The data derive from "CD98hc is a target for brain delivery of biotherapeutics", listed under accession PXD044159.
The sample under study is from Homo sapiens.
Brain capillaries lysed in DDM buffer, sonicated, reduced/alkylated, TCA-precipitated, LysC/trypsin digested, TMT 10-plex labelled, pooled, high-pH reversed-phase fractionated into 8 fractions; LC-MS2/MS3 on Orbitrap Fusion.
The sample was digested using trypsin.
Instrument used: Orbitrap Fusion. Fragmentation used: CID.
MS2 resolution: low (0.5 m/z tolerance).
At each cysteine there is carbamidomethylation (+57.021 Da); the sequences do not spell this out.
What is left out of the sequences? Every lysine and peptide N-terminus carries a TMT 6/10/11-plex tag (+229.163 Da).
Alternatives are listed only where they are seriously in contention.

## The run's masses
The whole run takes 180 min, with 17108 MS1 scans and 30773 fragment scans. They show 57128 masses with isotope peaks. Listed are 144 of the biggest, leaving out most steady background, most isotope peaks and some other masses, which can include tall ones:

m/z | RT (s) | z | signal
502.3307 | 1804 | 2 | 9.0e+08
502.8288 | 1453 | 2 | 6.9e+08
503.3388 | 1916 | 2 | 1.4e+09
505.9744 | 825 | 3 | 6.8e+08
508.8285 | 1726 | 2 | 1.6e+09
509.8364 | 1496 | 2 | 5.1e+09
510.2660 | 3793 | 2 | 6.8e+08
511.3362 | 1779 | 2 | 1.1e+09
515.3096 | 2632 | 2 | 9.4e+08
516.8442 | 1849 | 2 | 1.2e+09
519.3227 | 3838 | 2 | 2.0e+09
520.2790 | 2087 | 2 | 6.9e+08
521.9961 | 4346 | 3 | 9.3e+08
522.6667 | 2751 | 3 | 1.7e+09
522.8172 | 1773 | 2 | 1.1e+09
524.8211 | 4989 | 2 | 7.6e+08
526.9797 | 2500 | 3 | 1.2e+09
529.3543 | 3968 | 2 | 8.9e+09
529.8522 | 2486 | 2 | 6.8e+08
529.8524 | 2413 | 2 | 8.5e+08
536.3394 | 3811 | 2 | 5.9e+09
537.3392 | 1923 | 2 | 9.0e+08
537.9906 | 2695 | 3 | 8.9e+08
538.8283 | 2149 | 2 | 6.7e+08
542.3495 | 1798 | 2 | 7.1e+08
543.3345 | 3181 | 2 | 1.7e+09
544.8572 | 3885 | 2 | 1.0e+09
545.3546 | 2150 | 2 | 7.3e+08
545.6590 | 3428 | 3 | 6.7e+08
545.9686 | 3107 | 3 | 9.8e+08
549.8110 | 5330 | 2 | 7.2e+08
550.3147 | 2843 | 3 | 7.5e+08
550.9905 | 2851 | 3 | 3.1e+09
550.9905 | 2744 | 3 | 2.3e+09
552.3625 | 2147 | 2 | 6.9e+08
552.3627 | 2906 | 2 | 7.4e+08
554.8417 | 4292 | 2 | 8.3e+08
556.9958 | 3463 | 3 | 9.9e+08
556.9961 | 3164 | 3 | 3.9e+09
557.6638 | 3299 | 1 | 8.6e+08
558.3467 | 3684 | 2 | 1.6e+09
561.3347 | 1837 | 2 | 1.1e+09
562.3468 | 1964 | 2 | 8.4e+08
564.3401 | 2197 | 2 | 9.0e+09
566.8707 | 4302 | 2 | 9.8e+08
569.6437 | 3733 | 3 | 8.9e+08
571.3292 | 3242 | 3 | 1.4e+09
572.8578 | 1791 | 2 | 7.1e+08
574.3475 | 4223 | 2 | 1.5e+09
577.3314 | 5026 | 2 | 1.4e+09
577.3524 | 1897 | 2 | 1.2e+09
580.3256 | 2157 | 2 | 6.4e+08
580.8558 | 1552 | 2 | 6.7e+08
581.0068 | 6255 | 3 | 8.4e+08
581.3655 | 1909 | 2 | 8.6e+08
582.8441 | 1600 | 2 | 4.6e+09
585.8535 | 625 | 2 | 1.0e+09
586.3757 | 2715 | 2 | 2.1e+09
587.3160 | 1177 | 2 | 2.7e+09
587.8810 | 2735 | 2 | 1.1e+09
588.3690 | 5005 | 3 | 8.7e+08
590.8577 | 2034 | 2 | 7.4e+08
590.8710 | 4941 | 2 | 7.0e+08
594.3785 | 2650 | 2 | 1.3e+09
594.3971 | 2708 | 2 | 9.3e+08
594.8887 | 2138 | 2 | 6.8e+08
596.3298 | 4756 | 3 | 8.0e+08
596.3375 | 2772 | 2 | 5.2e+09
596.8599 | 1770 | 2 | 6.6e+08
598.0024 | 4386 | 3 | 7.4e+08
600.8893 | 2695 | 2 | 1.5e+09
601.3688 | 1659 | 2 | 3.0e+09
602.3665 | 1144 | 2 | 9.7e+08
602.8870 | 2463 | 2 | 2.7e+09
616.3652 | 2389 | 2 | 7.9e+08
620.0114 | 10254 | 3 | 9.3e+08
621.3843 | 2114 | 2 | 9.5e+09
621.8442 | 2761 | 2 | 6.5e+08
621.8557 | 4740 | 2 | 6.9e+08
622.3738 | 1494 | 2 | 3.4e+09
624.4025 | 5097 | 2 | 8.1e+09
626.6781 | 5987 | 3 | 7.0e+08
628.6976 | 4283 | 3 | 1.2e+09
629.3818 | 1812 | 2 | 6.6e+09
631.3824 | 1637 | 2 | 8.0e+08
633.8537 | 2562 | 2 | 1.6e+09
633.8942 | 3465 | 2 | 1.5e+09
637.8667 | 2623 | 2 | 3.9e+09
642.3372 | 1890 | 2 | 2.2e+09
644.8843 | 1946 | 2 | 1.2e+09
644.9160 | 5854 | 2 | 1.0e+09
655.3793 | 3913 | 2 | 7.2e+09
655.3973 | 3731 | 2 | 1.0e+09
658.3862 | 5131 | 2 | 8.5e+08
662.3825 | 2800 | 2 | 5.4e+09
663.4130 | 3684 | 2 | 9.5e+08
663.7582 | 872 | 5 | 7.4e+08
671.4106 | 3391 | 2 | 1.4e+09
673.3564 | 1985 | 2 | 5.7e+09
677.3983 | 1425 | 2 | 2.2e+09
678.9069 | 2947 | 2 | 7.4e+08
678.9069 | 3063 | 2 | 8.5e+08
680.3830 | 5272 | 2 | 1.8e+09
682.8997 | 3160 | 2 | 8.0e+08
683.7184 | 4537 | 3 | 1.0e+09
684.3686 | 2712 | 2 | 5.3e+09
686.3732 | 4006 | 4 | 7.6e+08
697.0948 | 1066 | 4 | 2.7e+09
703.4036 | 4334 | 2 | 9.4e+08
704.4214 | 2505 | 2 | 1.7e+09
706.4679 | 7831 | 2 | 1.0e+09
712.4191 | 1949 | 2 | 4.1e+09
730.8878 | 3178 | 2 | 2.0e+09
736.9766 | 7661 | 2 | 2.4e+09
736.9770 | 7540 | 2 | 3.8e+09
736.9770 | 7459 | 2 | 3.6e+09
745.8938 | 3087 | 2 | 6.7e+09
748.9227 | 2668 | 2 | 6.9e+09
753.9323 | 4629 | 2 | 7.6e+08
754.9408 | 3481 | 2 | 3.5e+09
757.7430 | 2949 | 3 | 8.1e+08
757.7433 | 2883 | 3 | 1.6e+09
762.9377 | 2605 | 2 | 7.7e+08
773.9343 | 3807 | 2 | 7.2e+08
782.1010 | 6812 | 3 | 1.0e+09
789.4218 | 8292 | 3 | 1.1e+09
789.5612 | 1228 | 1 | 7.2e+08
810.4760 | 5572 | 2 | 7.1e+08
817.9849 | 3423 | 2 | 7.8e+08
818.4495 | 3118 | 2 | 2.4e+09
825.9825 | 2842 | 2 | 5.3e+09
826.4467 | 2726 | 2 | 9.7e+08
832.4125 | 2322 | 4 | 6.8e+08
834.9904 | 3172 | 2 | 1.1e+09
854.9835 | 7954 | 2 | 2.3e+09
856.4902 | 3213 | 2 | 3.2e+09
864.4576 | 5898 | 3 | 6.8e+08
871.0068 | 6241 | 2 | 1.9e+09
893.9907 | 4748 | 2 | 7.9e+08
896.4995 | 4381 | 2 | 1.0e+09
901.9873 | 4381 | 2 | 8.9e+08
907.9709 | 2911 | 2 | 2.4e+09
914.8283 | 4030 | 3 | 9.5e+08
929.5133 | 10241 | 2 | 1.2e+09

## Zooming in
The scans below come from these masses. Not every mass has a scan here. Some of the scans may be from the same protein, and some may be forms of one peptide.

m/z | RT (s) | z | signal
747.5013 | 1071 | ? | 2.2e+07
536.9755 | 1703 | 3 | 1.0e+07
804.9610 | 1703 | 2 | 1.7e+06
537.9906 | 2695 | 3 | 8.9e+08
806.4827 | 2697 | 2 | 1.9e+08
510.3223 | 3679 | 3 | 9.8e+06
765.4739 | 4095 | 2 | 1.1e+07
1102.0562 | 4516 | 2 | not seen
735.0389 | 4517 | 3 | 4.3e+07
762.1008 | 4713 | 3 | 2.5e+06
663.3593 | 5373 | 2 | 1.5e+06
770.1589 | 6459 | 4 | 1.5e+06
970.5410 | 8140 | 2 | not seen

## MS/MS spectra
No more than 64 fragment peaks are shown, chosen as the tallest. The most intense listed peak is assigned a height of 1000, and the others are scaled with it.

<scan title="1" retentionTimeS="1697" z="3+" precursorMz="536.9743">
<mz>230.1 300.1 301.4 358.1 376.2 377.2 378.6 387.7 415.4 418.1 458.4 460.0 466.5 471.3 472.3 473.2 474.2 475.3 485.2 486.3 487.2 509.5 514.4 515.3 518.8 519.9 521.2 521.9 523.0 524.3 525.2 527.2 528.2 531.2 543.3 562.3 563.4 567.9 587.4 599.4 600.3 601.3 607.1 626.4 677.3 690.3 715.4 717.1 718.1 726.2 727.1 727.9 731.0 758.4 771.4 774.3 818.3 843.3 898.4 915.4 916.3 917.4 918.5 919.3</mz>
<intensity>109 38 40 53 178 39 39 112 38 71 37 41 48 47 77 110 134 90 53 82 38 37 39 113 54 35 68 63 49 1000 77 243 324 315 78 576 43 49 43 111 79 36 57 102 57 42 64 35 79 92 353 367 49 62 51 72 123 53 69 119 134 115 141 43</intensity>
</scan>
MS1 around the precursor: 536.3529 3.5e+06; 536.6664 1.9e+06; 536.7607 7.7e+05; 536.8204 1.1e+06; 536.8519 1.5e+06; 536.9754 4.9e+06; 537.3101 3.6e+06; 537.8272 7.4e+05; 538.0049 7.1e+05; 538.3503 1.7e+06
Matched peaks:
376.2  y1 +K
562.3  y3 +SV
677.3  y4 +D
774.3  y5 +P
387.7  y5^2+
418.1  b5^2+
524.3  b7^2+ +PD
567.9  b8^2+ +S
915.4  b6-17
515.3  b2-18 or b7-18^2+
531.2  p-18^3+
563.4  y3 iso1
Hits:
* FRQSSPDSVK, probability 99%
From: Collagen alpha-3(VI) chain (COL6A3, P12111)

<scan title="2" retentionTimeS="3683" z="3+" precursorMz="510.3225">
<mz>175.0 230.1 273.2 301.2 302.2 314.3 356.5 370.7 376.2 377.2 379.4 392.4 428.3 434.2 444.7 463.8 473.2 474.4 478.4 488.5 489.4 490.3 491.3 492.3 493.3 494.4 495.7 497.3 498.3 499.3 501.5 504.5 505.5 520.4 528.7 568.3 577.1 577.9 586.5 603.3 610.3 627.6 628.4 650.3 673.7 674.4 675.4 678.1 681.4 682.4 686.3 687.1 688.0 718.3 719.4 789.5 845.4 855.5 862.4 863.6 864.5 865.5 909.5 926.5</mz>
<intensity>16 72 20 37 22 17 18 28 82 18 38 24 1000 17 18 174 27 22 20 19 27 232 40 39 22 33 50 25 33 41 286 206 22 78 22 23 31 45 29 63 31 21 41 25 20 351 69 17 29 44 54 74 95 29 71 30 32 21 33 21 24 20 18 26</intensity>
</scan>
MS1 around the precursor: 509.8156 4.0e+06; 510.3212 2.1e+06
Matched peaks:
376.2  y1 +K
490.3  y2 +N
603.3  y3 +I
674.4  y4 +A
789.5  y5 +D
855.5  b5
428.3  b5^2+
926.5  b6 +A
463.8  b6^2+
520.4  b7^2+ +I
610.3  b3-17
504.5  p-18^3+
377.2  y1 iso1
491.3  y2 iso1
675.4  y4 iso1
Hits:
* RQIIDAINK, probability 99%
From: Collagen alpha-3(VI) chain (COL6A3, P12111)

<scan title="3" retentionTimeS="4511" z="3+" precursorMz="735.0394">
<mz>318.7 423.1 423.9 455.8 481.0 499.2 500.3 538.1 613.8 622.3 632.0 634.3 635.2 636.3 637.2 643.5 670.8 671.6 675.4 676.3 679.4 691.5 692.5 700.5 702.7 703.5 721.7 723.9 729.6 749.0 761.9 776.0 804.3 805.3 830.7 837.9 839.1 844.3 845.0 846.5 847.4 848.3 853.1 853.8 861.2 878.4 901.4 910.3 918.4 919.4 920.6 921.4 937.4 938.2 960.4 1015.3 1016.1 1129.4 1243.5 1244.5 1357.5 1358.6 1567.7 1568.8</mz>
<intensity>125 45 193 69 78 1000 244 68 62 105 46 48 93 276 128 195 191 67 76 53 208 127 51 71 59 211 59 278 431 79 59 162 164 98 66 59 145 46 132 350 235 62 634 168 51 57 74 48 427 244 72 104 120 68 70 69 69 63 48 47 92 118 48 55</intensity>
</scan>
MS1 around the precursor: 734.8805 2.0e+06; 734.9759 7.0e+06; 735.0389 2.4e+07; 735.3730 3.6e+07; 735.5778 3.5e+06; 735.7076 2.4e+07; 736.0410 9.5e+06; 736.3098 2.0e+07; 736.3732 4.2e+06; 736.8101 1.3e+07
Matched peaks:
499.2  y4
636.3  y5 +H
318.7  y5^2+
846.5  y7 +PI
423.9  y7^2+
960.4  y8 +N
643.5  y11^2+ +PNN
700.5  y12^2+ +N
830.7  y14^2+ +ME
675.4  b3 +QWM
804.3  b4 +E
918.4  b5 +N
1129.4  b7 +PN
1243.5  b8 +N
622.3  b8^2+
1357.5  b9 +N
679.4  b9^2+
1567.7  b11 +PI
853.1  b12^2+ +H
634.3  y11-18^2+
500.3  y4 iso1
637.2  y5 iso1
805.3  b4 iso1
847.4  y7 iso1
919.4  b5 iso1
1244.5  b8 iso1
1568.8  b11 iso1
Hits:
* QWMENPNNNPIHPNLR, probability 99%
From: Aminopeptidase N (ANPEP, P15144)

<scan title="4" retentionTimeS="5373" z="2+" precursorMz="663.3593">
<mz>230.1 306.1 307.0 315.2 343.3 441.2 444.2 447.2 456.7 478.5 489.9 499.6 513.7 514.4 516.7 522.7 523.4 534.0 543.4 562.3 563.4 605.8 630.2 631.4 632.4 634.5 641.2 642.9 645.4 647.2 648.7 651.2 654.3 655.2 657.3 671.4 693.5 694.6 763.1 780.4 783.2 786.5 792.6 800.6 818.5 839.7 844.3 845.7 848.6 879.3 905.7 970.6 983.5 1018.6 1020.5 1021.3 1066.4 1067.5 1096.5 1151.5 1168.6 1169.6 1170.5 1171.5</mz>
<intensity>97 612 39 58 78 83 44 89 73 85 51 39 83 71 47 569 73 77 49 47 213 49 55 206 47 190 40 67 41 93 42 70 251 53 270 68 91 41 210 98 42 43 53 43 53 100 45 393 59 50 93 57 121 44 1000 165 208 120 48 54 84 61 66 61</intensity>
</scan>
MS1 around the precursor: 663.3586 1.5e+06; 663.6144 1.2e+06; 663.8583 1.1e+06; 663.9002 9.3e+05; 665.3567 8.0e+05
Matched peaks:
306.1  y2 +MR
783.2  y6
983.5  y8 +TV
343.3  b1 +I
444.2  b2 +T
543.4  b3 +V
671.4  b4 +Q
818.5  b5 +F
905.7  b6 +S
1020.5  b7 +D
1151.5  b8 +M
800.6  b5-18
315.2  a1
1021.3  b7 iso1
Hits:
* ITVQFSDMR, probability 99%
From: E3 ubiquitin-protein ligase HERC2 (HERC2, O95714) (or a close relative)

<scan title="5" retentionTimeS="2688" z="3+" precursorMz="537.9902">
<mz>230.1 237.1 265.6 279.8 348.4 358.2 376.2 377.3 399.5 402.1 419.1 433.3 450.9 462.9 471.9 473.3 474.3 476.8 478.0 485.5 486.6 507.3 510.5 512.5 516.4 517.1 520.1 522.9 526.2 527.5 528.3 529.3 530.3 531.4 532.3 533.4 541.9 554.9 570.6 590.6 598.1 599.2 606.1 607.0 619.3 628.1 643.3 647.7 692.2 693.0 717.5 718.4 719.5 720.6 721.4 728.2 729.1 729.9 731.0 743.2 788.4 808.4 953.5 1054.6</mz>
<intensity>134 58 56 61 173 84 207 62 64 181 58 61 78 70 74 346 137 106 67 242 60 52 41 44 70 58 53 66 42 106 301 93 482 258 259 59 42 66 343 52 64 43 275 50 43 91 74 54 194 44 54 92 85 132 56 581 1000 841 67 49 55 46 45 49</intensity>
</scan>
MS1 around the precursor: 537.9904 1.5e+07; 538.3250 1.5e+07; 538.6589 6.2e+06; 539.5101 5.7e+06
Matched peaks:
376.2  y1 +K
473.3  y2 +P
530.3  y3 +G
643.3  y4 +I
450.9  y7^2+ +IGS
1054.6  y9 +GP
528.3  y9^2+
606.1  y10^2+ +R
402.1  b2 +GD
485.5  b8^2+
541.9  b9^2+ +I
570.6  b10^2+ +G
358.2  y1-18
476.8  b8-17^2+ or b8-18^2+
532.3  p-18^3+
377.3  y1 iso1
474.3  y2 iso1
Hits:
* GDRGPIGSIGPK, probability 99%
From: Collagen alpha-3(VI) chain (COL6A3, P12111)

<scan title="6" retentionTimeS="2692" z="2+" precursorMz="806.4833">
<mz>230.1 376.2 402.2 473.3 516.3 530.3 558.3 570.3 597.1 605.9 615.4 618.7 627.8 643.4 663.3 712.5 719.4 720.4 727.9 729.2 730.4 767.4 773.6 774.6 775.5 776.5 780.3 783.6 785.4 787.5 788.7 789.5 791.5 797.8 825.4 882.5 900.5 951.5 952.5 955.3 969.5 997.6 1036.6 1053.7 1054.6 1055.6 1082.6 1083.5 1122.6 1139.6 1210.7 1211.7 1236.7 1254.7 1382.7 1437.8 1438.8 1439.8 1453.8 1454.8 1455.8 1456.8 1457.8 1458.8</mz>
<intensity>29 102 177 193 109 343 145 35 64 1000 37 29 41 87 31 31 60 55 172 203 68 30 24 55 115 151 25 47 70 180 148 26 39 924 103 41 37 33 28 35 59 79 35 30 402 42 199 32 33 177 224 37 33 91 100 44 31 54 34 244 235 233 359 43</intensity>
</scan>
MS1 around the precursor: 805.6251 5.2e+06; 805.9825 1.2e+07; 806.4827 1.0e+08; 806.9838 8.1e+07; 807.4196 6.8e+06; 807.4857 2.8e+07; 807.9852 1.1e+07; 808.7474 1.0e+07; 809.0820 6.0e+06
Same neutral mass as scan 5, at another charge and at about the same time. Shared peaks include scan 5's b2, y1, y2, y4, y9 and y10^2+.
Matched peaks:
376.2  y1 +K
473.3  y2 +P
643.4  y4 +IG
787.5  y6 +GS
900.5  y7 +I
997.6  y8 +P
1054.6  y9 +G
1210.7  y10 +R
605.9  y10^2+
663.3  y11^2+ +D
402.2  b2 +GD
558.3  b3 +R
615.4  b4 +G
825.4  b6 +PI
969.5  b8 +GS
1082.6  b9 +I
1139.6  b10 +G
1236.7  b11 +P
1036.6  y9-18
951.5  b8-18
1122.6  b10-17
530.3  y3 or a3
797.8  p-18^2+
1055.6  y9 iso1
1083.5  b9 iso1
1211.7  y10 iso1
Hits:
* GDRGPIGSIGPK, probability 99%
From: Collagen alpha-3(VI) chain (COL6A3, P12111)

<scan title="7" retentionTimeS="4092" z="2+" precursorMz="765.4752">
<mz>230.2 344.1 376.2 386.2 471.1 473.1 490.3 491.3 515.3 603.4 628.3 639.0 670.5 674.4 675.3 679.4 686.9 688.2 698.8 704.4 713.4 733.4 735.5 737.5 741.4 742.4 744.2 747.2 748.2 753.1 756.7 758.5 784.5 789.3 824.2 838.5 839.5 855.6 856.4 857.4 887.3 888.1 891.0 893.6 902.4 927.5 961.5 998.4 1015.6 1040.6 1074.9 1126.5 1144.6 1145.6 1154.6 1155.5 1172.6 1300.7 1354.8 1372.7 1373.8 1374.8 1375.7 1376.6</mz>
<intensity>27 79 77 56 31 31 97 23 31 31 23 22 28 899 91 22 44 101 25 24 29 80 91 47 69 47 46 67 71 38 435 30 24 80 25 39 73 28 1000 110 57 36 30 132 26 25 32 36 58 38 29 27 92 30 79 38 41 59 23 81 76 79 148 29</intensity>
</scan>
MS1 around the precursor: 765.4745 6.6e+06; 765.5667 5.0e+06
Relative to scan 2, the neutral mass is about 0.99 Da heavier. Recurring here: scan 2's y1, y2, y3, y4 and y5.
Matched peaks:
376.2  y1 +K
490.3  y2 +N
603.4  y3 +I
674.4  y4 +A
789.3  y5 +D
902.4  y6 +I
1015.6  y7 +I
1144.6  y8 +Q[Deamidated]
386.2  b1 +R
515.3  b2 +Q[Deamidated]
628.3  b3 +I
741.4  b4 +I
856.4  b5 +D
927.5  b6 +A
1040.6  b7 +I
1154.6  b8 +N
473.1  y2-17
838.5  b5-18
839.5  b5-17
713.4  a4
756.7  p-18^2+
491.3  y2 iso1
675.3  y4 iso1
857.4  b5 iso1
1145.6  y8 iso1
1155.5  b8 iso1
Hits:
* RQ[Deamidated]IIDAINK, probability 99%
From: Collagen alpha-3(VI) chain (COL6A3, P12111)

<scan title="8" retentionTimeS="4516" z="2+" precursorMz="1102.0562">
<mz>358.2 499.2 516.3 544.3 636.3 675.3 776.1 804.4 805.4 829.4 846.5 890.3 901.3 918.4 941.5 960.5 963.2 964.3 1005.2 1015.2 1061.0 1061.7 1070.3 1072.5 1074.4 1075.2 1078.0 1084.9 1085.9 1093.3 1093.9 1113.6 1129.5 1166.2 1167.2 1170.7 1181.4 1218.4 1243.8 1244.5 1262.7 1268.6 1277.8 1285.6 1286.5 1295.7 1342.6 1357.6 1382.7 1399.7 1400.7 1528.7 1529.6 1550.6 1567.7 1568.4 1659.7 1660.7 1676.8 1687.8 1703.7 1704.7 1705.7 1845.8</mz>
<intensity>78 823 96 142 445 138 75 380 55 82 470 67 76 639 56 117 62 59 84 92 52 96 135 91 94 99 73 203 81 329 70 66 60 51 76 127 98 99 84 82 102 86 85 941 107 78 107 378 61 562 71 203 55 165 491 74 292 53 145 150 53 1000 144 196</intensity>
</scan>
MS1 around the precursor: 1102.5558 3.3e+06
The same neutral mass as scan 3, in a different charge state and at about the same time. The peaks in common include that scan's b5, b7, b9, b11, y4, y5, y7 and y8.
Matched peaks:
499.2  y4
636.3  y5 +H
846.5  y7 +PI
960.5  y8 +N
1074.4  y9 +N
1285.6  y11 +PN
1399.7  y12 +N
1528.7  y13 +E
1659.7  y14 +M
1845.8  y15 +W
358.2  b1 +Q
544.3  b2 +W
675.3  b3 +M
804.4  b4 +E
918.4  b5 +N
1129.5  b7 +PN
1357.6  b9 +NN
1567.7  b11 +PI
1704.7  b12 +H
1015.2  b15^2+ +PNL
829.4  y7-17
1268.6  y11-17
1382.7  y12-17
901.3  b5-17
1550.6  b11-17
1687.8  b12-17
516.3  a2
890.3  a5
1676.8  a12
1093.3  p-18^2+
805.4  b4 iso1
1286.5  y11 iso1
1400.7  y12 iso1
1529.6  y13 iso1
1660.7  y14 iso1
1705.7  b12 iso1
Hits:
* QWMENPNNNPIHPNLR, probability 99%
From: Aminopeptidase N (ANPEP, P15144)

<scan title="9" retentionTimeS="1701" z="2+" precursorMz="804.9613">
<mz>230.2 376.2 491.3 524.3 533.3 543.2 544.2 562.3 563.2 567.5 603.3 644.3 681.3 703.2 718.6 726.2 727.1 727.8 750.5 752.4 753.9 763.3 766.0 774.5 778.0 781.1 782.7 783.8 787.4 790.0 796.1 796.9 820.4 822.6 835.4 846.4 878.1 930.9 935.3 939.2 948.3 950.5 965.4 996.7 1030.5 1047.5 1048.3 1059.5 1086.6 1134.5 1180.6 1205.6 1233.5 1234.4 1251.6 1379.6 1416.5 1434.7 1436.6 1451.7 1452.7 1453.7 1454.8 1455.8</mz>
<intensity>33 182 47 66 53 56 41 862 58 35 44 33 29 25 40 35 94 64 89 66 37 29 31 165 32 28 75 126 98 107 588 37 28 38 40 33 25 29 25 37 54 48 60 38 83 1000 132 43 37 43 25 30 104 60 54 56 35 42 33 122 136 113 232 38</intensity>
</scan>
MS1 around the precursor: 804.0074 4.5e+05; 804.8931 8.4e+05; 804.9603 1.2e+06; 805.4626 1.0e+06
Same neutral mass as scan 1, in a different charge state and at about the same time. Shared peaks include scan 1's y1, y3 and y5.
Matched peaks:
376.2  y1 +K
562.3  y3 +SV
774.5  y5 +PD
533.3  b2 +FR
835.4  b5 +QSS
1047.5  b7 +PD
1134.5  b8 +S
1233.5  b9 +V
1059.5  y8-17
644.3  b3-17
1030.5  b7-17
1205.6  a9
796.1  p-18^2+
563.2  y3 iso1
1048.3  b7 iso1
1234.4  b9 iso1
Hits:
* FRQSSPDSVK, probability 95%
From: Collagen alpha-3(VI) chain (COL6A3, P12111)

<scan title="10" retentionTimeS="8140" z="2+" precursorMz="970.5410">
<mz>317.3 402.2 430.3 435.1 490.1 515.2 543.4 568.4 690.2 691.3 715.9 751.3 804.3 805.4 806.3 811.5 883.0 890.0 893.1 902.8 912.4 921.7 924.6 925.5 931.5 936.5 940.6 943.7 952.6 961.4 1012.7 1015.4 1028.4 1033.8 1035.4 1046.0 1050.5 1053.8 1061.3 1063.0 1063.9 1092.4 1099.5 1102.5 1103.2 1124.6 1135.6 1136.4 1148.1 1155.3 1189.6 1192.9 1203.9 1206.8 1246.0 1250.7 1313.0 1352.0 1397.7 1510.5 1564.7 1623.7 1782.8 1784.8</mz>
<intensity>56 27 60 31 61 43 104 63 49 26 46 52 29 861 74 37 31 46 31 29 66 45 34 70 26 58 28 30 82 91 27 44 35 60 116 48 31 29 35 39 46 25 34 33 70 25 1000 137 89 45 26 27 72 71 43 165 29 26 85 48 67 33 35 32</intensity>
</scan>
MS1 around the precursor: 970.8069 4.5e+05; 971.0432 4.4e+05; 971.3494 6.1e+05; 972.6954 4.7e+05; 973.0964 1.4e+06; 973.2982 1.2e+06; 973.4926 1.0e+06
Matched peaks:
490.1  y2 +NK
751.3  y5 +SSS
925.5  y7 +SS
1135.6  y9 +PL
568.4  y9^2+
1250.7  y10 +D
1397.7  y11 +F
317.3  b1 +S
430.3  b2 +L
543.4  b3 +L
805.4  b5 +FD
1015.4  b7 +PL
1102.5  b8 +S
1189.6  b9 +S
1564.7  b13
402.2  a2
515.2  a3
961.4  p-18^2+
806.3  b5 iso1
Hits:
* SLLFDPLSSSSSNK, probability 99%
From: Aminopeptidase N (ANPEP, P15144)

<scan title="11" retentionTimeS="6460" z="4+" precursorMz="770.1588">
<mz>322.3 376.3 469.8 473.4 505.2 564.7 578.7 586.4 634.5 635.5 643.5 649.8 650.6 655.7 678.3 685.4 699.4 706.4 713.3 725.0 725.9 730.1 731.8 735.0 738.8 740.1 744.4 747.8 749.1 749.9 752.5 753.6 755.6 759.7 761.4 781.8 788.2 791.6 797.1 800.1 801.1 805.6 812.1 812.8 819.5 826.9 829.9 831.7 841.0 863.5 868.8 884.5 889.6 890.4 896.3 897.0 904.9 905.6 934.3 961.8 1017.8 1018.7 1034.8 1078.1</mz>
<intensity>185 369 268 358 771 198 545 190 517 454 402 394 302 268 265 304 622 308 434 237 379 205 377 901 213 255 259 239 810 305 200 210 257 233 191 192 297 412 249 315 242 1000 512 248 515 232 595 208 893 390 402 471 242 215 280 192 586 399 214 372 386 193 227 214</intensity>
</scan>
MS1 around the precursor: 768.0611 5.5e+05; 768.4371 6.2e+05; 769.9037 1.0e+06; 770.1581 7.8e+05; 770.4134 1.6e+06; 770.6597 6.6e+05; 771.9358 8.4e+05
Matched peaks:
376.3  y1 +K
805.6  y12^2+
841.0  y13^2+ +A
904.9  y14^2+ +Q
961.8  y15^2+ +L
831.7  y20^3+
586.4  b4
469.8  b7^2+ +HSQ
699.4  b11^2+
735.0  b12^2+ +A
791.6  b13^2+ +I
826.9  b14^2+ +A
884.5  b15^2+ +D
Hits:
* ALGDHSQAFLQAIADNNIQDHNVK, probability 99%
From: E3 ubiquitin-protein ligase HERC2 (HERC2, O95714) (or a close relative)

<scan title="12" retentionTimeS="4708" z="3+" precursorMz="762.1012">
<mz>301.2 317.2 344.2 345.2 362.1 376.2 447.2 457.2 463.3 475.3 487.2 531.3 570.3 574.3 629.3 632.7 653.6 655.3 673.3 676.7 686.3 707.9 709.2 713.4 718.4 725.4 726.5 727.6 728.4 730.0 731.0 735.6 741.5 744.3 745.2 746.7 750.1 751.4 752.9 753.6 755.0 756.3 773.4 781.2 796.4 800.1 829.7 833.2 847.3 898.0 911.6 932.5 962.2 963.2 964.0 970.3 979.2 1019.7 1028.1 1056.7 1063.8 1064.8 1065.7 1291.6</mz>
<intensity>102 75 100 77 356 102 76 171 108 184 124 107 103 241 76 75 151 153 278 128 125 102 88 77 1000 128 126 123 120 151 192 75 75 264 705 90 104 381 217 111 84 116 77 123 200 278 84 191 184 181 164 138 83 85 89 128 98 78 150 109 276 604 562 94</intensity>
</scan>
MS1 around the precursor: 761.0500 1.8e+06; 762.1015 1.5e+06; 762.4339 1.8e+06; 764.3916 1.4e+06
Matched peaks:
376.2  y1 +K
463.3  y2 +S
796.4  y5 +GFE
800.1  y10^2+
686.3  b4
932.5  b6 +FV
745.2  b9^2+ +AQK
773.4  b10^2+ +G
847.3  b11^2+ +F
911.6  b12^2+ +E
574.3  y3-18
570.3  b3-17
317.2  a1
756.3  p-18^3+
Hits:
* DQNVFVAQKGFESK, probability 99%
From: Collagen alpha-3(VI) chain (COL6A3, P12111)

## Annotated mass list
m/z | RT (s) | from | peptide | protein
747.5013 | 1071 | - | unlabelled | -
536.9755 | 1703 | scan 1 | FRQSSPDSVK | COL6A3
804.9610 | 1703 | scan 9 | FRQSSPDSVK | COL6A3
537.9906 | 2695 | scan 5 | GDRGPIGSIGPK | COL6A3
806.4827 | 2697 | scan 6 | GDRGPIGSIGPK | COL6A3
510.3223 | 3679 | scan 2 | RQIIDAINK | COL6A3
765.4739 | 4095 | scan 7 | RQ[Deamidated]IIDAINK | COL6A3
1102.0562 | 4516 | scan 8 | QWMENPNNNPIHPNLR | ANPEP
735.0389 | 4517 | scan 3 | QWMENPNNNPIHPNLR | ANPEP
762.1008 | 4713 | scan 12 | DQNVFVAQKGFESK | COL6A3
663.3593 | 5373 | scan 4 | ITVQFSDMR | HERC2 (or a close relative)
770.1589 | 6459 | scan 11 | ALGDHSQAFLQAIADNNIQDHNVK | HERC2 (or a close relative)
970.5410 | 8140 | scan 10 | SLLFDPLSSSSSNK | ANPEP

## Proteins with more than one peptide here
- Scans 1, 2, 5, 6, 7, 9 and 12: 4 peptides of Collagen alpha-3(VI) chain (COL6A3, P12111). These scans cover residues 1700-1708, 1848-1861, 1937-1946 and 2041-2052 of its 3177 residues.
- Scans 3, 8 and 10: 2 peptides of Aminopeptidase N (ANPEP, P15144). These scans cover residues 366-379 and 778-793 of its 967 residues.
- Scans 4 and 11: 2 peptides of E3 ubiquitin-protein ligase HERC2 (HERC2, O95714). These scans cover residues 1383-1406 and 2242-2250 of its 4834 residues. Each could also come from a close relative.